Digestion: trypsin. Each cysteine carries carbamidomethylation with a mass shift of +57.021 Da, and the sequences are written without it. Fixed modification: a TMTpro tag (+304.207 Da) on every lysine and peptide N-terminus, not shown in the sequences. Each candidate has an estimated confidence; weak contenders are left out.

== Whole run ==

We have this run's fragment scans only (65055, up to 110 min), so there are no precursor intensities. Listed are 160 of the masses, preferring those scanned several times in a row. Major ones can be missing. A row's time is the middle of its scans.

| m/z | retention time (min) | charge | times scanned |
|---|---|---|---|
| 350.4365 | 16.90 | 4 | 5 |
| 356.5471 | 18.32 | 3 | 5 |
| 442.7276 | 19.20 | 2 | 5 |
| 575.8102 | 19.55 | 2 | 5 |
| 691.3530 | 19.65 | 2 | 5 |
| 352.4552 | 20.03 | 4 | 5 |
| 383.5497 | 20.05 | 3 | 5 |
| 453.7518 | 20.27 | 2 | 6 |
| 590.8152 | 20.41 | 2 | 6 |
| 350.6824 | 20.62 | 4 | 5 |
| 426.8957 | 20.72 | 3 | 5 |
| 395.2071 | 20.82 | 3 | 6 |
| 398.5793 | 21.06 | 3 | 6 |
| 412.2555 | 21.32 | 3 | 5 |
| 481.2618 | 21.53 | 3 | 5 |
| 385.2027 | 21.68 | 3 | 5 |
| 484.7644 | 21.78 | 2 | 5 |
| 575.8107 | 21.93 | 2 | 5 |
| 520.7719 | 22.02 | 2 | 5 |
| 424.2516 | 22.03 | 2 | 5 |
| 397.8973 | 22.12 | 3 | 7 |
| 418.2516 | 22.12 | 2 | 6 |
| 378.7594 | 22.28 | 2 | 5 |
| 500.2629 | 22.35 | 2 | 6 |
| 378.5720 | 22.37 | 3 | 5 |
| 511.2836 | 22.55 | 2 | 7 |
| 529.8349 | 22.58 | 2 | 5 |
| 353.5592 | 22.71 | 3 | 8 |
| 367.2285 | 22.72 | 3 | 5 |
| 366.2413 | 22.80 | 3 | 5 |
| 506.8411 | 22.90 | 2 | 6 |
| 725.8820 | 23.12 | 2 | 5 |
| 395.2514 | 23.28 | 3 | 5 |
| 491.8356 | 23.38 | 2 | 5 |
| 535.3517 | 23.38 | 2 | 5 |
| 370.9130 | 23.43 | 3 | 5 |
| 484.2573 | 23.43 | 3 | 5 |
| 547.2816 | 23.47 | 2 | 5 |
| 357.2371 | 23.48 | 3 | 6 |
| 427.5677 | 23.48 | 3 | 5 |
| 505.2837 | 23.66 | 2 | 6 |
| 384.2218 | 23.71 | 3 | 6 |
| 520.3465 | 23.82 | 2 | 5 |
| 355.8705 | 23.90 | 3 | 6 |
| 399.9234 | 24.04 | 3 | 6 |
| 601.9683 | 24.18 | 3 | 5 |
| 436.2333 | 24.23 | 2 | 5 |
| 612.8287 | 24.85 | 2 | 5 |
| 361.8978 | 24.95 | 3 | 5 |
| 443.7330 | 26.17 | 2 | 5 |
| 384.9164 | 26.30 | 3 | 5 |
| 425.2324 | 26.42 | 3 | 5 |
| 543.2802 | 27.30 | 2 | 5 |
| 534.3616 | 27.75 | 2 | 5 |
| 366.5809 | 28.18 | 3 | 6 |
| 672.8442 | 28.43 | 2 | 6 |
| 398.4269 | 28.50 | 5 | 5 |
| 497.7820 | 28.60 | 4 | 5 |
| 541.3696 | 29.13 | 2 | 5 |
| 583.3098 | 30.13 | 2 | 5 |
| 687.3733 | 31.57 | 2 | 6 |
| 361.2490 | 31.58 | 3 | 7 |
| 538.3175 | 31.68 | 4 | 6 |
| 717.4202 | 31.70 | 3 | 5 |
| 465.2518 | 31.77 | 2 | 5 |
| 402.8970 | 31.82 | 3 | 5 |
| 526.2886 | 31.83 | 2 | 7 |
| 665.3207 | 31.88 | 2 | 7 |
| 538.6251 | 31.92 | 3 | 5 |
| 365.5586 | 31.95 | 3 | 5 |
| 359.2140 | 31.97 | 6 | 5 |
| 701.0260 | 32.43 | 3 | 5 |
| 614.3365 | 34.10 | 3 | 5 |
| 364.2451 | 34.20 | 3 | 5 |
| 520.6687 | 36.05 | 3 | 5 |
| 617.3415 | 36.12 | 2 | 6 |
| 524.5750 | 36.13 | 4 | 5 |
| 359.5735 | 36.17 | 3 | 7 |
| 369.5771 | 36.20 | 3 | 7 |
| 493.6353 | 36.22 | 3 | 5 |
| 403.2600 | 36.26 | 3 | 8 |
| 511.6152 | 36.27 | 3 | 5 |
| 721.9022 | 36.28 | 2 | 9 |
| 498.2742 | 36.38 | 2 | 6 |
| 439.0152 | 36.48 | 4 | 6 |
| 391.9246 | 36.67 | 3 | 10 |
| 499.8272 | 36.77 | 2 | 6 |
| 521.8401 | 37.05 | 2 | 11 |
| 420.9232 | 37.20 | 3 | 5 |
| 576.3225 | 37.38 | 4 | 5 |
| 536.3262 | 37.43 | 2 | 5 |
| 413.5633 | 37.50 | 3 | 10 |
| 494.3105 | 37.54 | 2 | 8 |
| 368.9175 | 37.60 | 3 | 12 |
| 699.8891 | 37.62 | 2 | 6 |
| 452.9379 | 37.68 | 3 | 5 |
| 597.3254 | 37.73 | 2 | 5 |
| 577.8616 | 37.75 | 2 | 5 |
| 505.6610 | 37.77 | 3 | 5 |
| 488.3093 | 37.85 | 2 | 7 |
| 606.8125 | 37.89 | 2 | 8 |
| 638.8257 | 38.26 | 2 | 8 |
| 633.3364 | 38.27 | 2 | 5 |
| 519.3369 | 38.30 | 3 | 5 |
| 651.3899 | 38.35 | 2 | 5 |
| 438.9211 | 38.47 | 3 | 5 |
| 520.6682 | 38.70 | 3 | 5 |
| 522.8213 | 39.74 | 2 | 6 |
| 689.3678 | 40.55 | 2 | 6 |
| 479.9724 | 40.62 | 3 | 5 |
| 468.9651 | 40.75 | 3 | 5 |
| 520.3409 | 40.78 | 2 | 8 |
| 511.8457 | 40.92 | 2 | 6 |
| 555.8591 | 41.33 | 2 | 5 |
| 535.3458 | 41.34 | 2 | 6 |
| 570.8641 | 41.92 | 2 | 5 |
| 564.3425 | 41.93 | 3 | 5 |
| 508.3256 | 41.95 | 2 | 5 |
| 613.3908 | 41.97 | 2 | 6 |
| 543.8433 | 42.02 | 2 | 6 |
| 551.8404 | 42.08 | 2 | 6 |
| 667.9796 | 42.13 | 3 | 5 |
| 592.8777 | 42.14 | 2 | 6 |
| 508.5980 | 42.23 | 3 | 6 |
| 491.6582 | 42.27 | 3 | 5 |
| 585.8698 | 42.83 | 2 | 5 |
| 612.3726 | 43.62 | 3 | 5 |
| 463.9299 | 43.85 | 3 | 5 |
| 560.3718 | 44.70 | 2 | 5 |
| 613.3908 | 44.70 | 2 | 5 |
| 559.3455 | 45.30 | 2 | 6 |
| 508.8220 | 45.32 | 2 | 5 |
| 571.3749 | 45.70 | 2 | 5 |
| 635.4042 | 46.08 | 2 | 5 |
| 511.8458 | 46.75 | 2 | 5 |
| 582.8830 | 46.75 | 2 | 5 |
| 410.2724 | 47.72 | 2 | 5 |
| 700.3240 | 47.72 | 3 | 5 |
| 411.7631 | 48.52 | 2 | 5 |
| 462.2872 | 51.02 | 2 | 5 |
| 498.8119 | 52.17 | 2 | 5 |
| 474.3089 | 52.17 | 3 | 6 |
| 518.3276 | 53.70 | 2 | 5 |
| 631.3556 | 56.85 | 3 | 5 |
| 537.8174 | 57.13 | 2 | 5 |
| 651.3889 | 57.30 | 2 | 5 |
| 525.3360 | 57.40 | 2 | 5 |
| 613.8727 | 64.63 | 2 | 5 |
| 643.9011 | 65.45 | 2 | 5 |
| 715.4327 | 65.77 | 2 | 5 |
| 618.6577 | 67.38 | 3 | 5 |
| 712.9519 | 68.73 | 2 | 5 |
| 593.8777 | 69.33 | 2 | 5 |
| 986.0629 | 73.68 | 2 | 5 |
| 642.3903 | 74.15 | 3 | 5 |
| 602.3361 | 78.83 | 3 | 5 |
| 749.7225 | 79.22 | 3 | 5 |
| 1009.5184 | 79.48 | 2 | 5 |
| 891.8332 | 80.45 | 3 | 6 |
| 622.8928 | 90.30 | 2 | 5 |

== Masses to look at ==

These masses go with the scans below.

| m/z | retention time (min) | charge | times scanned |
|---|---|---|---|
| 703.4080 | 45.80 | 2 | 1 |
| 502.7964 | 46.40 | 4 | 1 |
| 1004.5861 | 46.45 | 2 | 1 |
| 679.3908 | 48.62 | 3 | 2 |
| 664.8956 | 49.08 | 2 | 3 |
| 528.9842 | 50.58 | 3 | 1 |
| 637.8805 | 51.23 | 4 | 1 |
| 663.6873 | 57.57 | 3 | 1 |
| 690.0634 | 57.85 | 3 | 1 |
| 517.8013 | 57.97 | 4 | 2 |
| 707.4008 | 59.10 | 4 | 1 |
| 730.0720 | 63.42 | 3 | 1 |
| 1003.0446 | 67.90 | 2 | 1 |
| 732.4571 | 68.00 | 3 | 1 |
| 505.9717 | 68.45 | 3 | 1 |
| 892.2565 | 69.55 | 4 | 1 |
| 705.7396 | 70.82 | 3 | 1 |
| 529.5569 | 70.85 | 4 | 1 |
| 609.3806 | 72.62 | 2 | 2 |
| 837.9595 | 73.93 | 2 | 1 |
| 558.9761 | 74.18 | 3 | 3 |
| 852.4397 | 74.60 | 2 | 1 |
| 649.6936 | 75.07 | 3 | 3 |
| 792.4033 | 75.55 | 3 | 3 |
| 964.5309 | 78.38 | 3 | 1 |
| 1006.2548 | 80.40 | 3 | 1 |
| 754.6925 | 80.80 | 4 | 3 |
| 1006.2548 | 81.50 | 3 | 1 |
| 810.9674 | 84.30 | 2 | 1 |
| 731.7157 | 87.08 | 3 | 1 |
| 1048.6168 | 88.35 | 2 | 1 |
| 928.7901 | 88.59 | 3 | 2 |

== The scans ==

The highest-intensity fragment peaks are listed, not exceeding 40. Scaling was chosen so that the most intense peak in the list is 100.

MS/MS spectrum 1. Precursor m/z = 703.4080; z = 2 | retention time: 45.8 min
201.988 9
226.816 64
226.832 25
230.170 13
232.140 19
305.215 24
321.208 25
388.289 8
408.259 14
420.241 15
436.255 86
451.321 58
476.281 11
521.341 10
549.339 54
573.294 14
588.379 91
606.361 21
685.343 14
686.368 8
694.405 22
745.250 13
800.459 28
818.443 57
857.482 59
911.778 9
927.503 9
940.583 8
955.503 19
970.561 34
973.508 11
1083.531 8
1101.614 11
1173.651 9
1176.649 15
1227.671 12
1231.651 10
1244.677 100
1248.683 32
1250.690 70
Call: MIGPDHK
Certainty: confident
Fragment ions: 451.321: y1 | 588.379: y2 | 800.459: y4 | 857.482: y5 | 970.561: y6 | 436.255: b1 | 549.339: b2 | 606.361: b3 | 818.443: b5 | 955.503: b6 | 420.241: y5-H2O^2+ | 408.259: a1 | 521.341: a2 | 927.503: a6 | 694.405: precursor-H2O^2+ | 305.215: tag ion

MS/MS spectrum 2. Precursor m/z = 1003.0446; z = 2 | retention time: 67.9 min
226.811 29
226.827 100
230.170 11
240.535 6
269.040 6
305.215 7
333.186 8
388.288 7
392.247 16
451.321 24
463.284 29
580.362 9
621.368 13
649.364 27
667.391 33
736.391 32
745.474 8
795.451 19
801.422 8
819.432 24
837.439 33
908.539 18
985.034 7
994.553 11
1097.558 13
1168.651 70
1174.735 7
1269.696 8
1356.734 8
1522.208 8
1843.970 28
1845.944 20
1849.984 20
Call: SAWSTPYLQSEK
Certainty: confident
Fragment ions: 451.321: y1 | 580.362: y2 | 667.391: y3 | 795.451: y4 | 908.539: y5 | 1168.651: y7 | 1269.696: y8 | 1356.734: y9 | 392.247: b1 | 463.284: b2 | 649.364: b3 | 736.391: b4 | 837.439: b5 | 1097.558: b7 | 819.432: b5-H2O | 621.368: a3 | 305.215: tag ion

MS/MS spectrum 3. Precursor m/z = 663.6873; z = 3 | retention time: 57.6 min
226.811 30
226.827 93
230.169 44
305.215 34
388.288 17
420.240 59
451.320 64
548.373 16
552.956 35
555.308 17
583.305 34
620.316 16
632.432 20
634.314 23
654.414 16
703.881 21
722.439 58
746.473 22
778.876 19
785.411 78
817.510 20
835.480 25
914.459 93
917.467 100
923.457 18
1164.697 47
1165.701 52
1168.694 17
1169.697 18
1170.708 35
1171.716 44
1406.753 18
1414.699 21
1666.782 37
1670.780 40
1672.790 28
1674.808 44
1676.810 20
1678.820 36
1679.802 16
Call: DYPGWMGRPSSK
Certainty: probable
Fragment ions: 451.320: y1 | 722.439: y4 | 1406.753: y10 | 703.881: y10^2+ | 785.411: y11^2+ | 420.240: b1 | 583.305: b2 | 923.457: b5 | 634.314: b8^2+ | 555.308: a2 | 305.215: tag ion

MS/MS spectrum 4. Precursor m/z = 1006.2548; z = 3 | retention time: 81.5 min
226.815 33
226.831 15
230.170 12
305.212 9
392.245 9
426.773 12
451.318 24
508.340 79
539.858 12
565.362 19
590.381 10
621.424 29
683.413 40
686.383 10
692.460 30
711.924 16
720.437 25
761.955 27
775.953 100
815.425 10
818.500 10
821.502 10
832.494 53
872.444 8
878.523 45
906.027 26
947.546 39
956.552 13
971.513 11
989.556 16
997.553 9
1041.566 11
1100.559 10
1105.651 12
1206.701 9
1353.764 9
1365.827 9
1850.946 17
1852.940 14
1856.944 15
Call: KDLLTAN[+0.9840]GQIFTVQGEAIGK
Certainty: confident
Fragment ions: 451.318: y1 | 508.340: y2 | 621.424: y3 | 692.460: y4 | 821.502: y5 | 878.523: y6 | 1105.651: y8 | 1206.701: y9 | 1353.764: y10 | 426.773: b2^2+ | 539.858: b4^2+ | 590.381: b5^2+ | 1365.827: b7 | 683.413: b7^2+ | 711.924: b8^2+ | 775.953: b9^2+ | 832.494: b10^2+ | 906.027: b11^2+ | 956.552: b12^2+ | 989.556: y7-NH3 | 947.546: b12-H2O^2+ | 305.212: tag ion

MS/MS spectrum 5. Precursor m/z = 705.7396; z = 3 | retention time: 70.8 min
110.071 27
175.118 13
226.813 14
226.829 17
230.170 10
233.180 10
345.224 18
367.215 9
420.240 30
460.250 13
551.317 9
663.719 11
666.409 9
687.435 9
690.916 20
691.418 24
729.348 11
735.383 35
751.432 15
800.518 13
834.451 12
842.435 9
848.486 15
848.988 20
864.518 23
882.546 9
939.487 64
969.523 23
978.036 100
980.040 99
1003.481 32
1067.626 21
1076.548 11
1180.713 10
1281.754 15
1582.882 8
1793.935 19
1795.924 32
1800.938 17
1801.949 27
Call: DLSDVTLGQFAGKR
Certainty: confident
Fragment ions: 175.118: y1 | 882.546: y5 | 1067.626: y7 | 1180.713: y8 | 1281.754: y9 | 690.916: y10^2+ | 1582.882: y12 | 848.486: y13^2+ | 420.240: b1 | 735.383: b4 | 834.451: b5 | 691.418: y10^2+ iso1 | 848.988: y13^2+ iso1
Likely also present: M[+15.9949]VVTLIHPIAM[+15.9949]DDGLR [z=3] - 345.224: y3 | 460.250: y4 | 551.317: b2 | 751.432: b4 | 864.518: b5 | 1003.481: y9

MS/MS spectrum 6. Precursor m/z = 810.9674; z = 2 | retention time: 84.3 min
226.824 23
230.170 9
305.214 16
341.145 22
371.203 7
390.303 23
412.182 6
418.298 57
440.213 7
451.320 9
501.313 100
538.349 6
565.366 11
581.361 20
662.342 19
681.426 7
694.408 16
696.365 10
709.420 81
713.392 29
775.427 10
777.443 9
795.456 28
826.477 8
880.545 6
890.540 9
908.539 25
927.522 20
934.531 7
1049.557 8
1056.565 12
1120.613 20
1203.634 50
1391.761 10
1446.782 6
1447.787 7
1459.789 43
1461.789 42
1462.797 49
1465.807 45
Call: IFETIPDINVR
Certainty: confident
Fragment ions: 501.313: y4 | 713.392: y6 | 826.477: y7 | 927.522: y8 | 1056.565: y9 | 1203.634: y10 | 418.298: b1 | 565.366: b2 | 694.408: b3 | 795.456: b4 | 908.539: b5 | 1120.613: b7 | 371.203: y3-NH3 | 696.365: y6-NH3 | 777.443: b4-H2O | 390.303: a1 | 880.545: a5 | 440.213: internal PDIN | 305.214: tag ion

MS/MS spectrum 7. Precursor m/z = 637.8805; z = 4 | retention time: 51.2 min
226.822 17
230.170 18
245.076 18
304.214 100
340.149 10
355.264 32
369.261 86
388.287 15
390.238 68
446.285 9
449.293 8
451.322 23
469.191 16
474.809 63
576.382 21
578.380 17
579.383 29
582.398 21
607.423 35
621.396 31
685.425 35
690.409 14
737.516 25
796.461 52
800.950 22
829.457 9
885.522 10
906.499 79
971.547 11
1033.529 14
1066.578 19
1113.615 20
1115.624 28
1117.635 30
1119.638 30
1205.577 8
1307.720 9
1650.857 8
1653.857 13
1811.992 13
Call: KPGGPPVQITADGDKR
Certainty: confident
Fragment ions: 607.423: y2 | 304.214: y2^2+ | 390.238: y4^2+ | 1066.578: y7 | 1307.720: y9 | 800.950: y12^2+ | 829.457: y13^2+ | 1811.992: y15 | 906.499: y15^2+ | 737.516: b1 | 369.261: b1^2+ | 474.809: b4^2+ | 621.396: b7^2+ | 685.425: b8^2+ | 885.522: b12^2+ | 971.547: b14^2+

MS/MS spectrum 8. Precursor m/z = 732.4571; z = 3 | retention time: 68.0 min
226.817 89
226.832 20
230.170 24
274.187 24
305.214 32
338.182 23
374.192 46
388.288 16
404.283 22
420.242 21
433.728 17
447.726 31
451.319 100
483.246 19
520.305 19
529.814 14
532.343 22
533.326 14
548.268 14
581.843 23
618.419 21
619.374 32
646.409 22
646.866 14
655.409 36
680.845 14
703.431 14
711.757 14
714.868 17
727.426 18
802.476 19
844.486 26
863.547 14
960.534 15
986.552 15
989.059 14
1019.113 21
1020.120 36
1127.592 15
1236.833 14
Call: DLLGQEPLAAKK
Certainty: confident
Fragment ions: 451.319: y1 | 618.419: y6^2+ | 420.242: b1 | 533.326: b2 | 646.409: b3 | 703.431: b4 | 960.534: b6 | 305.214: tag ion

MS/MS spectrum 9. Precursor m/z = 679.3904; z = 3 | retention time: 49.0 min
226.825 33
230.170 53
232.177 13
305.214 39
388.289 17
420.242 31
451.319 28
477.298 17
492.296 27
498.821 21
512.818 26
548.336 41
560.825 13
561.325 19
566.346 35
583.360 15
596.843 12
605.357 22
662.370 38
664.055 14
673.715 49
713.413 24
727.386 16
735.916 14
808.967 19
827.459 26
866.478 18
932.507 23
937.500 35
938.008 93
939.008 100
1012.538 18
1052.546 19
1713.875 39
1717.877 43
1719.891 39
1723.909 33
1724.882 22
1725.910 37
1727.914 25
Call: DKTAANNFS[+27.9949]K
Certainty: probable
Fragment ions: 451.319: y1 | 566.346: y2 | 713.413: y3 | 827.459: y4 | 1012.538: y6 | 808.967: y9^2+ | 420.242: b1 | 477.298: b3^2+ | 512.818: b4^2+ | 548.336: b5^2+ | 605.357: b6^2+ | 735.916: b8^2+ | 596.843: b6-NH3^2+ | 673.715: precursor-NH3^3+ | 305.214: tag ion

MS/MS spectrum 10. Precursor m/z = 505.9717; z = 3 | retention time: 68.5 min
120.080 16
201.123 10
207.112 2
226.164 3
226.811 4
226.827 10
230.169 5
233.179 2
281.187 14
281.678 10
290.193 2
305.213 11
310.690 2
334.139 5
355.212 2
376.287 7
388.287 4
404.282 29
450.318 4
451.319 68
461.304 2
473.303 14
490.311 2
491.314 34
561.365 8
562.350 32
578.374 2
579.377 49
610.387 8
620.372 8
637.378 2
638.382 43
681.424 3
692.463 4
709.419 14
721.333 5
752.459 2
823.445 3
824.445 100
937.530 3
Call: VSFADIQK
Certainty: confident
Fragment ions: 451.319: y1 | 226.164: y1^2+ | 579.377: y2 | 290.193: y2^2+ | 692.463: y3 | 404.282: b1 | 491.314: b2 | 638.382: b3 | 709.419: b4 | 824.445: b5 | 937.530: b6 | 561.365: y2-H2O | 562.350: y2-NH3 | 281.678: y2-NH3^2+ | 473.303: b2-H2O | 620.372: b3-H2O | 376.287: a1 | 610.387: a3 | 681.424: a4 | 334.139: internal FAD | 120.080: immonium F | 305.213: tag ion

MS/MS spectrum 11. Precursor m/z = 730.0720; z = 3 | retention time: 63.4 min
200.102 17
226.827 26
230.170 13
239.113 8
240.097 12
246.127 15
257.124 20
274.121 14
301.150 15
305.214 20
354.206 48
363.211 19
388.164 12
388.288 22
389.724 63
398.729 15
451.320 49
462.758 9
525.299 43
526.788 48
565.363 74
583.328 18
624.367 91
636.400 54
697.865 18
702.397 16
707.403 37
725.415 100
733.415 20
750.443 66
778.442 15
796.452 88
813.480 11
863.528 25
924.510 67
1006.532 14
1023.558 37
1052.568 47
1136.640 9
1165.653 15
Call: GYVTAQQICLNANK
Certainty: confident
Fragment ions: 451.320: y1 | 565.363: y2 | 636.400: y3 | 750.443: y4 | 863.528: y5 | 1023.558: y6 | 1136.640: y7 | 525.299: b2 | 624.367: b3 | 725.415: b4 | 796.452: b5 | 924.510: b6 | 1052.568: b7 | 1165.653: b8 | 733.415: y4-NH3 | 1006.532: y6-NH3 | 707.403: b4-H2O | 778.442: b5-H2O | 200.102: internal AQ | 246.127: internal IC-CO | 257.124: internal QQ | 274.121: internal IC | 301.150: internal TAQ | 388.164: internal CLN | 305.214: tag ion

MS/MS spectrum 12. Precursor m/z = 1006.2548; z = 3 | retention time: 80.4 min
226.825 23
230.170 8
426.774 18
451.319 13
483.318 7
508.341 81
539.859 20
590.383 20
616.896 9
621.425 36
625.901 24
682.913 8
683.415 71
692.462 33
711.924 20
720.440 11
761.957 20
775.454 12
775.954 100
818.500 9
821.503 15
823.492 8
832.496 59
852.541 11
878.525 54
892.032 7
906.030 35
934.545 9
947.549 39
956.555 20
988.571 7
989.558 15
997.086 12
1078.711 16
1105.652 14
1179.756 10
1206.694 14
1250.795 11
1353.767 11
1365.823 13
Same precursor as scan 4. The peaks in common include that scan's y2, y3, y4, y5, y6, y8, y9 and y10.
Call: KDLLTAN[+0.9840]GQIFTVQGEAIGK
Certainty: confident
Fragment ions: 451.319: y1 | 508.341: y2 | 621.425: y3 | 692.462: y4 | 821.503: y5 | 878.525: y6 | 1105.652: y8 | 1206.694: y9 | 1353.767: y10 | 852.541: b2 | 426.774: b2^2+ | 483.318: b3^2+ | 1078.711: b4 | 539.859: b4^2+ | 1179.756: b5 | 590.383: b5^2+ | 1250.795: b6 | 625.901: b6^2+ | 1365.823: b7 | 683.415: b7^2+ | 711.924: b8^2+ | 775.954: b9^2+ | 832.496: b10^2+ | 906.030: b11^2+ | 956.555: b12^2+ | 988.571: y7-H2O | 989.558: y7-NH3 | 616.896: b6-H2O^2+ | 823.492: b10-H2O^2+ | 947.549: b12-H2O^2+ | 997.086: b13-H2O^2+

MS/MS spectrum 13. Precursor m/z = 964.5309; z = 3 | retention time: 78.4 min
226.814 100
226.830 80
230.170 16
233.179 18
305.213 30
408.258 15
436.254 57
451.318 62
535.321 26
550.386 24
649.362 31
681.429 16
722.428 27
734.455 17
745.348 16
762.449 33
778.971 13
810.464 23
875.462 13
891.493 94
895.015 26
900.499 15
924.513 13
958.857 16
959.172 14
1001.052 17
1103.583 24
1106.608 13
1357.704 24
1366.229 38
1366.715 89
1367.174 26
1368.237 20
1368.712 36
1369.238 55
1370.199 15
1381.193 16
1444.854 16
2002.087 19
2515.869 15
Call: MVNLEPDMTISKNEMVK
Certainty: confident
Fragment ions: 451.318: y1 | 550.386: y2 | 681.429: y3 | 810.464: y4 | 924.513: y5 | 722.428: y7^2+ | 778.971: y8^2+ | 895.015: y10^2+ | 1001.052: y12^2+ | 436.254: b1 | 535.321: b2 | 649.362: b3 | 762.449: b4 | 891.493: b5 | 1103.583: b7 | 408.258: a1 | 734.455: a4 | 958.857: precursor-NH3^3+ | 305.213: tag ion

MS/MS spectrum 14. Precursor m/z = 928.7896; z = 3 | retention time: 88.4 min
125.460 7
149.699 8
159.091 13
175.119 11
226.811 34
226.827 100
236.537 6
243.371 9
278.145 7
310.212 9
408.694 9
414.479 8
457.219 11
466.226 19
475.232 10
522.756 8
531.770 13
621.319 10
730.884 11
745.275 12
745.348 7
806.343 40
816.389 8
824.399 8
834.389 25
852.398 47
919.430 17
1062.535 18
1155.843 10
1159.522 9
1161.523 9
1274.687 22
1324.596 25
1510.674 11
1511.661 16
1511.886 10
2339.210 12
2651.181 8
Call: SNN[+0.9840]GSSPLVLWYNQLGMNDVDR
Certainty: likely
Could also be: SN[+0.9840]NGSSPLVLWYNQLGMNDVDR - unlikely
Too few site-determining ions to place the modification firmly.
Fragment ions for the first candidate: 175.119: y1 | 806.343: y7 | 919.430: y8 | 1161.523: y10 | 1324.596: y11 | 1510.674: y12 | 621.319: b3 | 852.398: b6 | 1062.535: b8 | 1274.687: b10 | 834.389: b6-H2O | 824.399: a6 | 310.212: internal PLV | 159.091: immonium W

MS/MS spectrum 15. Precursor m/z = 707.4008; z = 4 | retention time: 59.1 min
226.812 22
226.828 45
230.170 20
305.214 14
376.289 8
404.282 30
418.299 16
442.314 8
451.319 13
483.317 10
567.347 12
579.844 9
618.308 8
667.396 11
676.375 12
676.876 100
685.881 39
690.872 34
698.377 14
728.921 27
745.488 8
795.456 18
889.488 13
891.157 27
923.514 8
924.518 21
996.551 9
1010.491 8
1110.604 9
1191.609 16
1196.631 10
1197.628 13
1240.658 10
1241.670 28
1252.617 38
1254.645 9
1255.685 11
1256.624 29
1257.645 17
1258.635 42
Call: LKDFTQDPDCDKK
Certainty: confident
Fragment ions: 451.319: y1 | 442.314: y2^2+ | 579.844: y4^2+ | 685.881: y6^2+ | 418.299: b1 | 483.317: b3^2+ | 728.921: b7^2+ | 1255.685: y5-H2O | 676.876: y6-H2O^2+ | 1196.631: y12-NH3^2+ | 305.214: tag ion

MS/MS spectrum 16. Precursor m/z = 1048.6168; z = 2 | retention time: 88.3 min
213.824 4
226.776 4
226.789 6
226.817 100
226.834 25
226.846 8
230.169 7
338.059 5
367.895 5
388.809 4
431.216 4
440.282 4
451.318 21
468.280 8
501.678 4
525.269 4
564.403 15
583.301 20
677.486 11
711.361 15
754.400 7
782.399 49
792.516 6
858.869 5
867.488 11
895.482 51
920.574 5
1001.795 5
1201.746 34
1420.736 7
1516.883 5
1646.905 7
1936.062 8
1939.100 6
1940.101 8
Call: YDQAIPALQDILK
Certainty: confident
Fragment ions: 451.318: y1 | 564.403: y2 | 677.486: y3 | 792.516: y4 | 920.574: y5 | 1201.746: y8 | 468.280: b1 | 583.301: b2 | 711.361: b3 | 782.399: b4 | 895.482: b5 | 440.282: a1 | 754.400: a4 | 867.488: a5 | 525.269: internal PALQD

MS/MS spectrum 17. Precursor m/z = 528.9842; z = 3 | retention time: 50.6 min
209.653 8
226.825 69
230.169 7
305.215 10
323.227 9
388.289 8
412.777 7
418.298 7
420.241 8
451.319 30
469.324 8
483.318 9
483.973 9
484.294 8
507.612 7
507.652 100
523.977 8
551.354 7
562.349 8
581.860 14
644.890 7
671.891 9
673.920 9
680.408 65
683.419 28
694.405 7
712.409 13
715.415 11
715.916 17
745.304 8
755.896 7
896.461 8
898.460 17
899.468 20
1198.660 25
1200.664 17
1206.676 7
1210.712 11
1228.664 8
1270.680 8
Call: not identified

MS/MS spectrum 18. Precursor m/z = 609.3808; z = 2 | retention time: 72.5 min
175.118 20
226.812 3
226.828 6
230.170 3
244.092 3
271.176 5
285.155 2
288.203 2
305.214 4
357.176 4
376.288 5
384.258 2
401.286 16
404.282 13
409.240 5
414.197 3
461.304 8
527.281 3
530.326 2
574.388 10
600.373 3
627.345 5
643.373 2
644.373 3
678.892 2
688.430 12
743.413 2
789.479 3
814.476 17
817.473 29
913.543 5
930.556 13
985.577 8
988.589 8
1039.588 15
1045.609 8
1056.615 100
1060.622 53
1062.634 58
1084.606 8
Call: VGINELLR
Certainty: confident
Fragment ions: 175.118: y1 | 288.203: y2 | 401.286: y3 | 530.326: y4 | 644.373: y5 | 814.476: y7 | 404.282: b1 | 461.304: b2 | 574.388: b3 | 688.430: b4 | 817.473: b5 | 930.556: b6 | 271.176: y2-NH3 | 384.258: y3-NH3 | 627.345: y5-NH3 | 376.288: a1 | 789.479: a5 | 600.373: precursor-H2O^2+ | 285.155: internal GIN | 357.176: internal INE | 414.197: internal GINE | 305.214: tag ion

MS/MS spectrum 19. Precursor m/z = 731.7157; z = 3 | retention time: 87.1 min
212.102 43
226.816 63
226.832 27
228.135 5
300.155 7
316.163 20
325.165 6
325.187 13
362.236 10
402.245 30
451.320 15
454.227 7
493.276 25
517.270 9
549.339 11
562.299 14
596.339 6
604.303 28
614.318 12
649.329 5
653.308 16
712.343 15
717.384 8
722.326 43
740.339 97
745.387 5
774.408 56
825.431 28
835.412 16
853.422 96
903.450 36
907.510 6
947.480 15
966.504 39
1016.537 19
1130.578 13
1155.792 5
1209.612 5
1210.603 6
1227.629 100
Call: GMCSLIPNLEGISDNIR
Certainty: confident
Fragment ions: 402.245: y3 | 517.270: y4 | 604.303: y5 | 717.384: y6 | 774.408: y7 | 903.450: y8 | 1016.537: y9 | 1130.578: y10 | 1227.629: y11 | 614.318: y11^2+ | 362.236: b1 | 493.276: b2 | 653.308: b3 | 740.339: b4 | 853.422: b5 | 966.504: b6 | 1209.612: y11-H2O | 1210.603: y11-NH3 | 722.326: b4-H2O | 835.412: b5-H2O | 712.343: a4 | 825.431: a5 | 212.102: internal PN | 228.135: internal NL | 300.155: internal LEG | 325.187: internal IPN | 454.227: internal PNLE

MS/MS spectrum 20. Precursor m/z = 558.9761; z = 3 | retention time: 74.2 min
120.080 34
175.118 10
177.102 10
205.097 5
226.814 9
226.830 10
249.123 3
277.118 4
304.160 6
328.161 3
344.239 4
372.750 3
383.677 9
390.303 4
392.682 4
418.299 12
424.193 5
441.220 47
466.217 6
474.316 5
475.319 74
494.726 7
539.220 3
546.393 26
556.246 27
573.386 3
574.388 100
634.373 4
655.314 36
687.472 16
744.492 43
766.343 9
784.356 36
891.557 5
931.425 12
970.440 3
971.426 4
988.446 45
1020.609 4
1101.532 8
Call: LGVLGFEVDHER
Certainty: confident
Fragment ions: 175.118: y1 | 304.160: y2 | 441.220: y3 | 556.246: y4 | 655.314: y5 | 328.161: y5^2+ | 784.356: y6 | 392.682: y6^2+ | 931.425: y7 | 466.217: y7^2+ | 988.446: y8 | 494.726: y8^2+ | 1101.532: y9 | 418.299: b1 | 475.319: b2 | 574.388: b3 | 687.472: b4 | 744.492: b5 | 891.557: b6 | 1020.609: b7 | 424.193: y3-NH3 | 539.220: y4-NH3 | 766.343: y6-H2O | 383.677: y6-H2O^2+ | 970.440: y8-H2O | 971.426: y8-NH3 | 390.303: a1 | 546.393: a3 | 177.102: internal GF-CO | 205.097: internal GF | 249.123: internal FE-CO | 277.118: internal FE | 120.080: immonium F

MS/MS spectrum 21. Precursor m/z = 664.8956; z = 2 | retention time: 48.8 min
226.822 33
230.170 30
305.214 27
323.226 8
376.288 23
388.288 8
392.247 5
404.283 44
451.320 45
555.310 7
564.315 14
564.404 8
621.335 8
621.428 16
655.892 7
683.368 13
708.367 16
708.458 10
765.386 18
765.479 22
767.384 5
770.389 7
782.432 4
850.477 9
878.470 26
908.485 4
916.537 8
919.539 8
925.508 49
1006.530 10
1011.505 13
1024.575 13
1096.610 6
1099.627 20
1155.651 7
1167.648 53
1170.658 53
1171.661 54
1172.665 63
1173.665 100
Call: VCGSGLK
Certainty: confident
Fragment ions: 451.320: y1 | 564.404: y2 | 621.428: y3 | 708.458: y4 | 765.479: y5 | 925.508: y6 | 404.283: b1 | 564.315: b2 | 621.335: b3 | 708.367: b4 | 765.386: b5 | 878.470: b6 | 908.485: y6-NH3 | 376.288: a1 | 850.477: a6 | 655.892: precursor-H2O^2+ | 305.214: tag ion

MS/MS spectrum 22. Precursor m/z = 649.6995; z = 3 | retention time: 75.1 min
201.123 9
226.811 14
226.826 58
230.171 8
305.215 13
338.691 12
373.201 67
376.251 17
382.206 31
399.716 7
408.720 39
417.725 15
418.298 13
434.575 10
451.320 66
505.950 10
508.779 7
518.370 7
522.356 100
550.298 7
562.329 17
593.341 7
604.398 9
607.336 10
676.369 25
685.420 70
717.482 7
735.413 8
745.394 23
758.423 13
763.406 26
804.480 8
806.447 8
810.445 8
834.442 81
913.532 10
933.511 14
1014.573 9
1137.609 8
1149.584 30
Call: AWNSAVTDIYAK
Certainty: confident
Fragment ions: 451.320: y1 | 522.356: y2 | 685.420: y3 | 913.532: y5 | 1014.573: y6 | 376.251: b1 | 562.329: b2 | 676.369: b3 | 763.406: b4 | 834.442: b5 | 933.511: b6 | 1149.584: b8 | 745.394: b4-H2O | 735.413: a4 | 806.447: a5 | 201.123: internal VT | 305.215: tag ion

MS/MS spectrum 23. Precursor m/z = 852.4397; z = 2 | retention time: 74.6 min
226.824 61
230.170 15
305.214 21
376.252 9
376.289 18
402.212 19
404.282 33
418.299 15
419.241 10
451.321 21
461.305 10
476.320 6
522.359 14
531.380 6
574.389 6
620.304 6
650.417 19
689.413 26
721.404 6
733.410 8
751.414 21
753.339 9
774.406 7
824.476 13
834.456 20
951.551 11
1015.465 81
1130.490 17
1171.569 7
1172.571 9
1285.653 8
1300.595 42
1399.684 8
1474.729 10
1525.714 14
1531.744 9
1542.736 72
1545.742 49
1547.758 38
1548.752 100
Call: VGLDYVSCSPFR
Certainty: confident
Fragment ions: 419.241: y3 | 753.339: y6 | 1015.465: y8 | 1130.490: y9 | 1300.595: y11 | 404.282: b1 | 461.305: b2 | 574.389: b3 | 689.413: b4 | 951.551: b6 | 1285.653: b9 | 402.212: y3-NH3 | 834.456: b5-H2O | 376.289: a1 | 305.214: tag ion

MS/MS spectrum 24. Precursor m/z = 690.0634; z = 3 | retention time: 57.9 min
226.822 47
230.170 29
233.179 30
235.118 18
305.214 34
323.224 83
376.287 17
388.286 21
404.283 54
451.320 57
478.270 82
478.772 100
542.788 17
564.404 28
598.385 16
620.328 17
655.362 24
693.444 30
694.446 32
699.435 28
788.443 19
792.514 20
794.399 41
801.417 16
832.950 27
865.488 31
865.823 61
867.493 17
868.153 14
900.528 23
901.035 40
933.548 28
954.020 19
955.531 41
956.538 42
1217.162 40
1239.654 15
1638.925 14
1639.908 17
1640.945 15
Call: VPEASLPHPHTFK
Certainty: confident
Fragment ions: 451.320: y1 | 598.385: y2 | 699.435: y3 | 933.548: y5 | 832.950: y12^2+ | 404.283: b1 | 788.443: b5 | 376.287: a1 | 305.214: tag ion

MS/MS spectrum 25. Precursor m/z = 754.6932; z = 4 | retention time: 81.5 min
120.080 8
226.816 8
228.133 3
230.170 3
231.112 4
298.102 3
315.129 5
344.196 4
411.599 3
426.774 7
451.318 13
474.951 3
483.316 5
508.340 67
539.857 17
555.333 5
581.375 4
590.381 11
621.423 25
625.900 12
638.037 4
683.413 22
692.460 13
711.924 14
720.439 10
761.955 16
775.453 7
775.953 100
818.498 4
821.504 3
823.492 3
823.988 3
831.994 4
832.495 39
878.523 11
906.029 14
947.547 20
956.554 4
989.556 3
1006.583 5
Compared with scan 4, the neutral mass is about 1.00 Da lighter. Recurring here: that scan's b4^2+, b5^2+, y1, y2, y3, y4, y5 and y6. Shifted by that mass, divided by the ion's charge: scan 4's b9^2+ to 775.453.
Call: KDLLTANGQIFTVQGEAIGK
Certainty: confident
Fragment ions: 451.318: y1 | 508.340: y2 | 621.423: y3 | 692.460: y4 | 821.504: y5 | 878.523: y6 | 1006.583: y7 | 426.774: b2^2+ | 483.316: b3^2+ | 539.857: b4^2+ | 590.381: b5^2+ | 625.900: b6^2+ | 775.453: b9^2+ | 989.556: y7-NH3 | 581.375: b5-H2O^2+ | 823.492: b10-NH3^2+ | 947.547: b12-NH3^2+ | 228.133: internal VQ | 315.129: internal QGE | 120.080: immonium F | 823.988: b10-NH3^2+ iso1

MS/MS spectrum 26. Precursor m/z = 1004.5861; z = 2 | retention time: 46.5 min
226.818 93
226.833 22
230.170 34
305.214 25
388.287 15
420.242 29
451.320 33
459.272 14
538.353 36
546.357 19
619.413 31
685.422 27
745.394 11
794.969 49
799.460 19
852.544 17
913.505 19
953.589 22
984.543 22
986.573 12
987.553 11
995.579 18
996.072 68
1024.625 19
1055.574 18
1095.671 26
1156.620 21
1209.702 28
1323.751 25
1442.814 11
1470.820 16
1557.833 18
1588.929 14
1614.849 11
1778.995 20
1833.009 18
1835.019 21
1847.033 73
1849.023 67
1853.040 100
Compared with scan 9, the neutral mass is about 27.99 Da lighter. Recurring here: that scan's b1 and y1. Moved by the same mass, divided by the ion's charge: scan 9's y2 to 538.353, y3 to 685.422, y4 to 799.460, y6 to 984.543, y9^2+ to 794.969.
Call: DKTAANNFSK
Certainty: confident
Fragment ions: 451.320: y1 | 538.353: y2 | 685.422: y3 | 799.460: y4 | 913.505: y5 | 984.543: y6 | 1055.574: y7 | 1156.620: y8 | 1588.929: y9 | 794.969: y9^2+ | 420.242: b1 | 852.544: b2 | 953.589: b3 | 1024.625: b4 | 1095.671: b5 | 1209.702: b6 | 1323.751: b7 | 1470.820: b8 | 1557.833: b9 | 995.579: precursor-H2O^2+ | 996.072: precursor-NH3^2+ | 305.214: tag ion

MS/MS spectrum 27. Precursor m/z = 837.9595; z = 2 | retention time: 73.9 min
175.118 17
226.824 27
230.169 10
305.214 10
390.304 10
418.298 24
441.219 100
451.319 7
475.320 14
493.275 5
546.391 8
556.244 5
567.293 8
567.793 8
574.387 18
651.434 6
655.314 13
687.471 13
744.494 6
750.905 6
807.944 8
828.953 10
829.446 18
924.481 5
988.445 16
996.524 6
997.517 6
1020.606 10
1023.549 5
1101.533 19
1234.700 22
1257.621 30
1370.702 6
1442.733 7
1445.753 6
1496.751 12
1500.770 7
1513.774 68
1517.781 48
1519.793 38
The same neutral mass as scan 20, at another charge and at about the same time. Recurring here: that scan's b5, b7, y1, y3, y4, y5, y8 and y9.
Call: LGVLGFEVDHER
Certainty: confident
Fragment ions: 175.118: y1 | 441.219: y3 | 556.244: y4 | 655.314: y5 | 988.445: y8 | 1101.533: y9 | 1257.621: y11 | 418.298: b1 | 475.320: b2 | 574.387: b3 | 687.471: b4 | 744.494: b5 | 1020.606: b7 | 1234.700: b9 | 750.905: b11^2+ | 390.304: a1 | 546.391: a3 | 828.953: precursor-H2O^2+ | 829.446: precursor-NH3^2+ | 305.214: tag ion

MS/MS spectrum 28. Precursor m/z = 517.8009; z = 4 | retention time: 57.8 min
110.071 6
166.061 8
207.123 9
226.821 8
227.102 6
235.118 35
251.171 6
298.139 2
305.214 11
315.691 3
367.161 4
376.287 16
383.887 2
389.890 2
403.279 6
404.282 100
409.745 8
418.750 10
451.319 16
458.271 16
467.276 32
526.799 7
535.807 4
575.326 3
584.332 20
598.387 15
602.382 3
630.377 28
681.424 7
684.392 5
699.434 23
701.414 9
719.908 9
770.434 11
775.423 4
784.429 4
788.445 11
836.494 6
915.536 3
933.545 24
Same neutral mass as scan 24, in a different charge state and at about the same time. The peaks in common include scan 24's b1, b5, y1, y2, y3 and y5.
Call: VPEASLPHPHTFK
Certainty: confident
Fragment ions: 451.319: y1 | 598.387: y2 | 699.434: y3 | 836.494: y4 | 418.750: y4^2+ | 933.545: y5 | 467.276: y5^2+ | 535.807: y6^2+ | 584.332: y7^2+ | 389.890: y7^3+ | 684.392: y9^2+ | 719.908: y10^2+ | 784.429: y11^2+ | 404.282: b1 | 630.377: b3 | 701.414: b4 | 788.445: b5 | 681.424: y3-H2O | 409.745: y4-H2O^2+ | 915.536: y5-H2O | 458.271: y5-H2O^2+ | 526.799: y6-H2O^2+ | 575.326: y7-H2O^2+ | 775.423: y11-H2O^2+ | 770.434: b5-H2O | 376.287: a1 | 602.382: a3 | 207.123: internal PH-CO | 227.102: internal PE | 235.118: internal PH | 298.139: internal PEA | 110.071: immonium H | 305.214: tag ion

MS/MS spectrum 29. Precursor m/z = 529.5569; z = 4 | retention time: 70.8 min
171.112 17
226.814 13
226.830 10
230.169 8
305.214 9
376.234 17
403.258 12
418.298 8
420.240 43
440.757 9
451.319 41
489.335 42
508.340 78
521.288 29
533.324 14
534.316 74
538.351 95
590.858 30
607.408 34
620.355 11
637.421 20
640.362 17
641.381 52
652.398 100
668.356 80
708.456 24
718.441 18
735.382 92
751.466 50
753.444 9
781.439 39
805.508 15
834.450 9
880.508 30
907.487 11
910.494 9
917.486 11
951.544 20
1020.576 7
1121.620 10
Same neutral mass as scan 5, at another charge and at about the same time. Recurring here: scan 5's b1, b4 and b5.
Call: DLSDVTLGQFAGKR
Certainty: confident
Fragment ions: 534.316: y7^2+ | 590.858: y8^2+ | 641.381: y9^2+ | 420.240: b1 | 533.324: b2 | 620.355: b3 | 735.382: b4 | 834.450: b5 | 917.486: b6-H2O | 305.214: tag ion

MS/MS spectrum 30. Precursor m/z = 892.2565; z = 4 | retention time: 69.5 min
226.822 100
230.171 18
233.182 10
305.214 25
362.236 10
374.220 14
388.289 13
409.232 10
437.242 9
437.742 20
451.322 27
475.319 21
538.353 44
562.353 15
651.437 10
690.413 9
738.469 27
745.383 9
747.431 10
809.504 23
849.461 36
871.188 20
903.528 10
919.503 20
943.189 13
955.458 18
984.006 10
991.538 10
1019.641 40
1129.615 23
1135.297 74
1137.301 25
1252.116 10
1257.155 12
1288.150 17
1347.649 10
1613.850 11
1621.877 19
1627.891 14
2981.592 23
Call: TQQIQGDDNKDDKFPLASISK at M+1
Certainty: probable
Fragment ions: 451.322: y1 | 538.353: y2 | 651.437: y3 | 738.469: y4 | 809.504: y5 | 1019.641: y7 | 903.528: b5 | 984.006: b12^2+ | 849.461: b14^3+ | 919.503: b16^3+ | 943.189: b17^3+ | 305.214: tag ion

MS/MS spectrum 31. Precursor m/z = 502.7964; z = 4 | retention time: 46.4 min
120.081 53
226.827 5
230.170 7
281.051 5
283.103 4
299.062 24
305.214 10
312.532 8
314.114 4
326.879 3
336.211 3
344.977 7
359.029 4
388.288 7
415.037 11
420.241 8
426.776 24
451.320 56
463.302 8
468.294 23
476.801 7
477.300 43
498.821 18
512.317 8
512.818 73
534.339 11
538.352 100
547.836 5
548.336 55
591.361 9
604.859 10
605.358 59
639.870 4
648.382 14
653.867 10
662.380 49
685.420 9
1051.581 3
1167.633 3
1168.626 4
Same neutral mass as scan 26, at another charge and at about the same time. Shared peaks include scan 26's b1, y1, y2 and y3.
Call: DKTAANNFSK
Certainty: confident
Fragment ions: 451.320: y1 | 538.352: y2 | 685.420: y3 | 420.241: b1 | 426.776: b2^2+ | 477.300: b3^2+ | 512.818: b4^2+ | 548.336: b5^2+ | 605.358: b6^2+ | 662.380: b7^2+ | 468.294: b3-H2O^2+ | 653.867: b7-NH3^2+ | 120.081: immonium F | 305.214: tag ion

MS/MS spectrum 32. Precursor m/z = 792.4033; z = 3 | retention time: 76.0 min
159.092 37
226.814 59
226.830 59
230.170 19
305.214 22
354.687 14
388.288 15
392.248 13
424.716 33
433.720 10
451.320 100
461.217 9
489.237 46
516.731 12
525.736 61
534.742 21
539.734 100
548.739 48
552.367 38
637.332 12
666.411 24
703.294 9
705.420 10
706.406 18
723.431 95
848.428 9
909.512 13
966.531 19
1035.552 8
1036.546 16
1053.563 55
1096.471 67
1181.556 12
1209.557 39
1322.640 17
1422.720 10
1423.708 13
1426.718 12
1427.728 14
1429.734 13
Call: none found

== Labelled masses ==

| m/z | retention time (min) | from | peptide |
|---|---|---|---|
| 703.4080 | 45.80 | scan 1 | MIGPDHK |
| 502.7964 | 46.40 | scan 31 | DKTAANNFSK |
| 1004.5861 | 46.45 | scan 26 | DKTAANNFSK |
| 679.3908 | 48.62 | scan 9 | DKTAANNFS[+27.9949]K |
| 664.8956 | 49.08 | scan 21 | VCGSGLK |
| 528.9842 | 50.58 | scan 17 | not assigned |
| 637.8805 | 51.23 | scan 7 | KPGGPPVQITADGDKR |
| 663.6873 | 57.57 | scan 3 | DYPGWMGRPSSK |
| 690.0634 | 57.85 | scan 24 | VPEASLPHPHTFK |
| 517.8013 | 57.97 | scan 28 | VPEASLPHPHTFK |
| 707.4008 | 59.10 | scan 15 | LKDFTQDPDCDKK |
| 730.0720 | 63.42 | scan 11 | GYVTAQQICLNANK |
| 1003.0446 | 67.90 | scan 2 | SAWSTPYLQSEK |
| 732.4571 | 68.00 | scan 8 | DLLGQEPLAAKK |
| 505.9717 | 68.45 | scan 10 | VSFADIQK |
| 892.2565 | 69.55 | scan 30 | TQQIQGDDNKDDKFPLASISK at M+1 |
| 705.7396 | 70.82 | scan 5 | DLSDVTLGQFAGKR |
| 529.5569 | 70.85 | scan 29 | DLSDVTLGQFAGKR |
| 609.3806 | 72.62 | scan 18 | VGINELLR |
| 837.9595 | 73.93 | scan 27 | LGVLGFEVDHER |
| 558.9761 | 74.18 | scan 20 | LGVLGFEVDHER |
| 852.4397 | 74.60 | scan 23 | VGLDYVSCSPFR |
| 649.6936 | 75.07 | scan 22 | AWNSAVTDIYAK |
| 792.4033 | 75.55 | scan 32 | not assigned |
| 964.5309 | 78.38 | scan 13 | MVNLEPDMTISKNEMVK |
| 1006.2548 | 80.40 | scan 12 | KDLLTAN[+0.9840]GQIFTVQGEAIGK |
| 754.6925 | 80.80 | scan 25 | KDLLTANGQIFTVQGEAIGK |
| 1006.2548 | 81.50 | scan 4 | KDLLTAN[+0.9840]GQIFTVQGEAIGK |
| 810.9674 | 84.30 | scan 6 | IFETIPDINVR |
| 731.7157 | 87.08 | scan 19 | GMCSLIPNLEGISDNIR |
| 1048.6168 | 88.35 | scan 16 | YDQAIPALQDILK |
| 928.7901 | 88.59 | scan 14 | SNN[+0.9840]GSSPLVLWYNQLGMNDVDR (site uncertain) |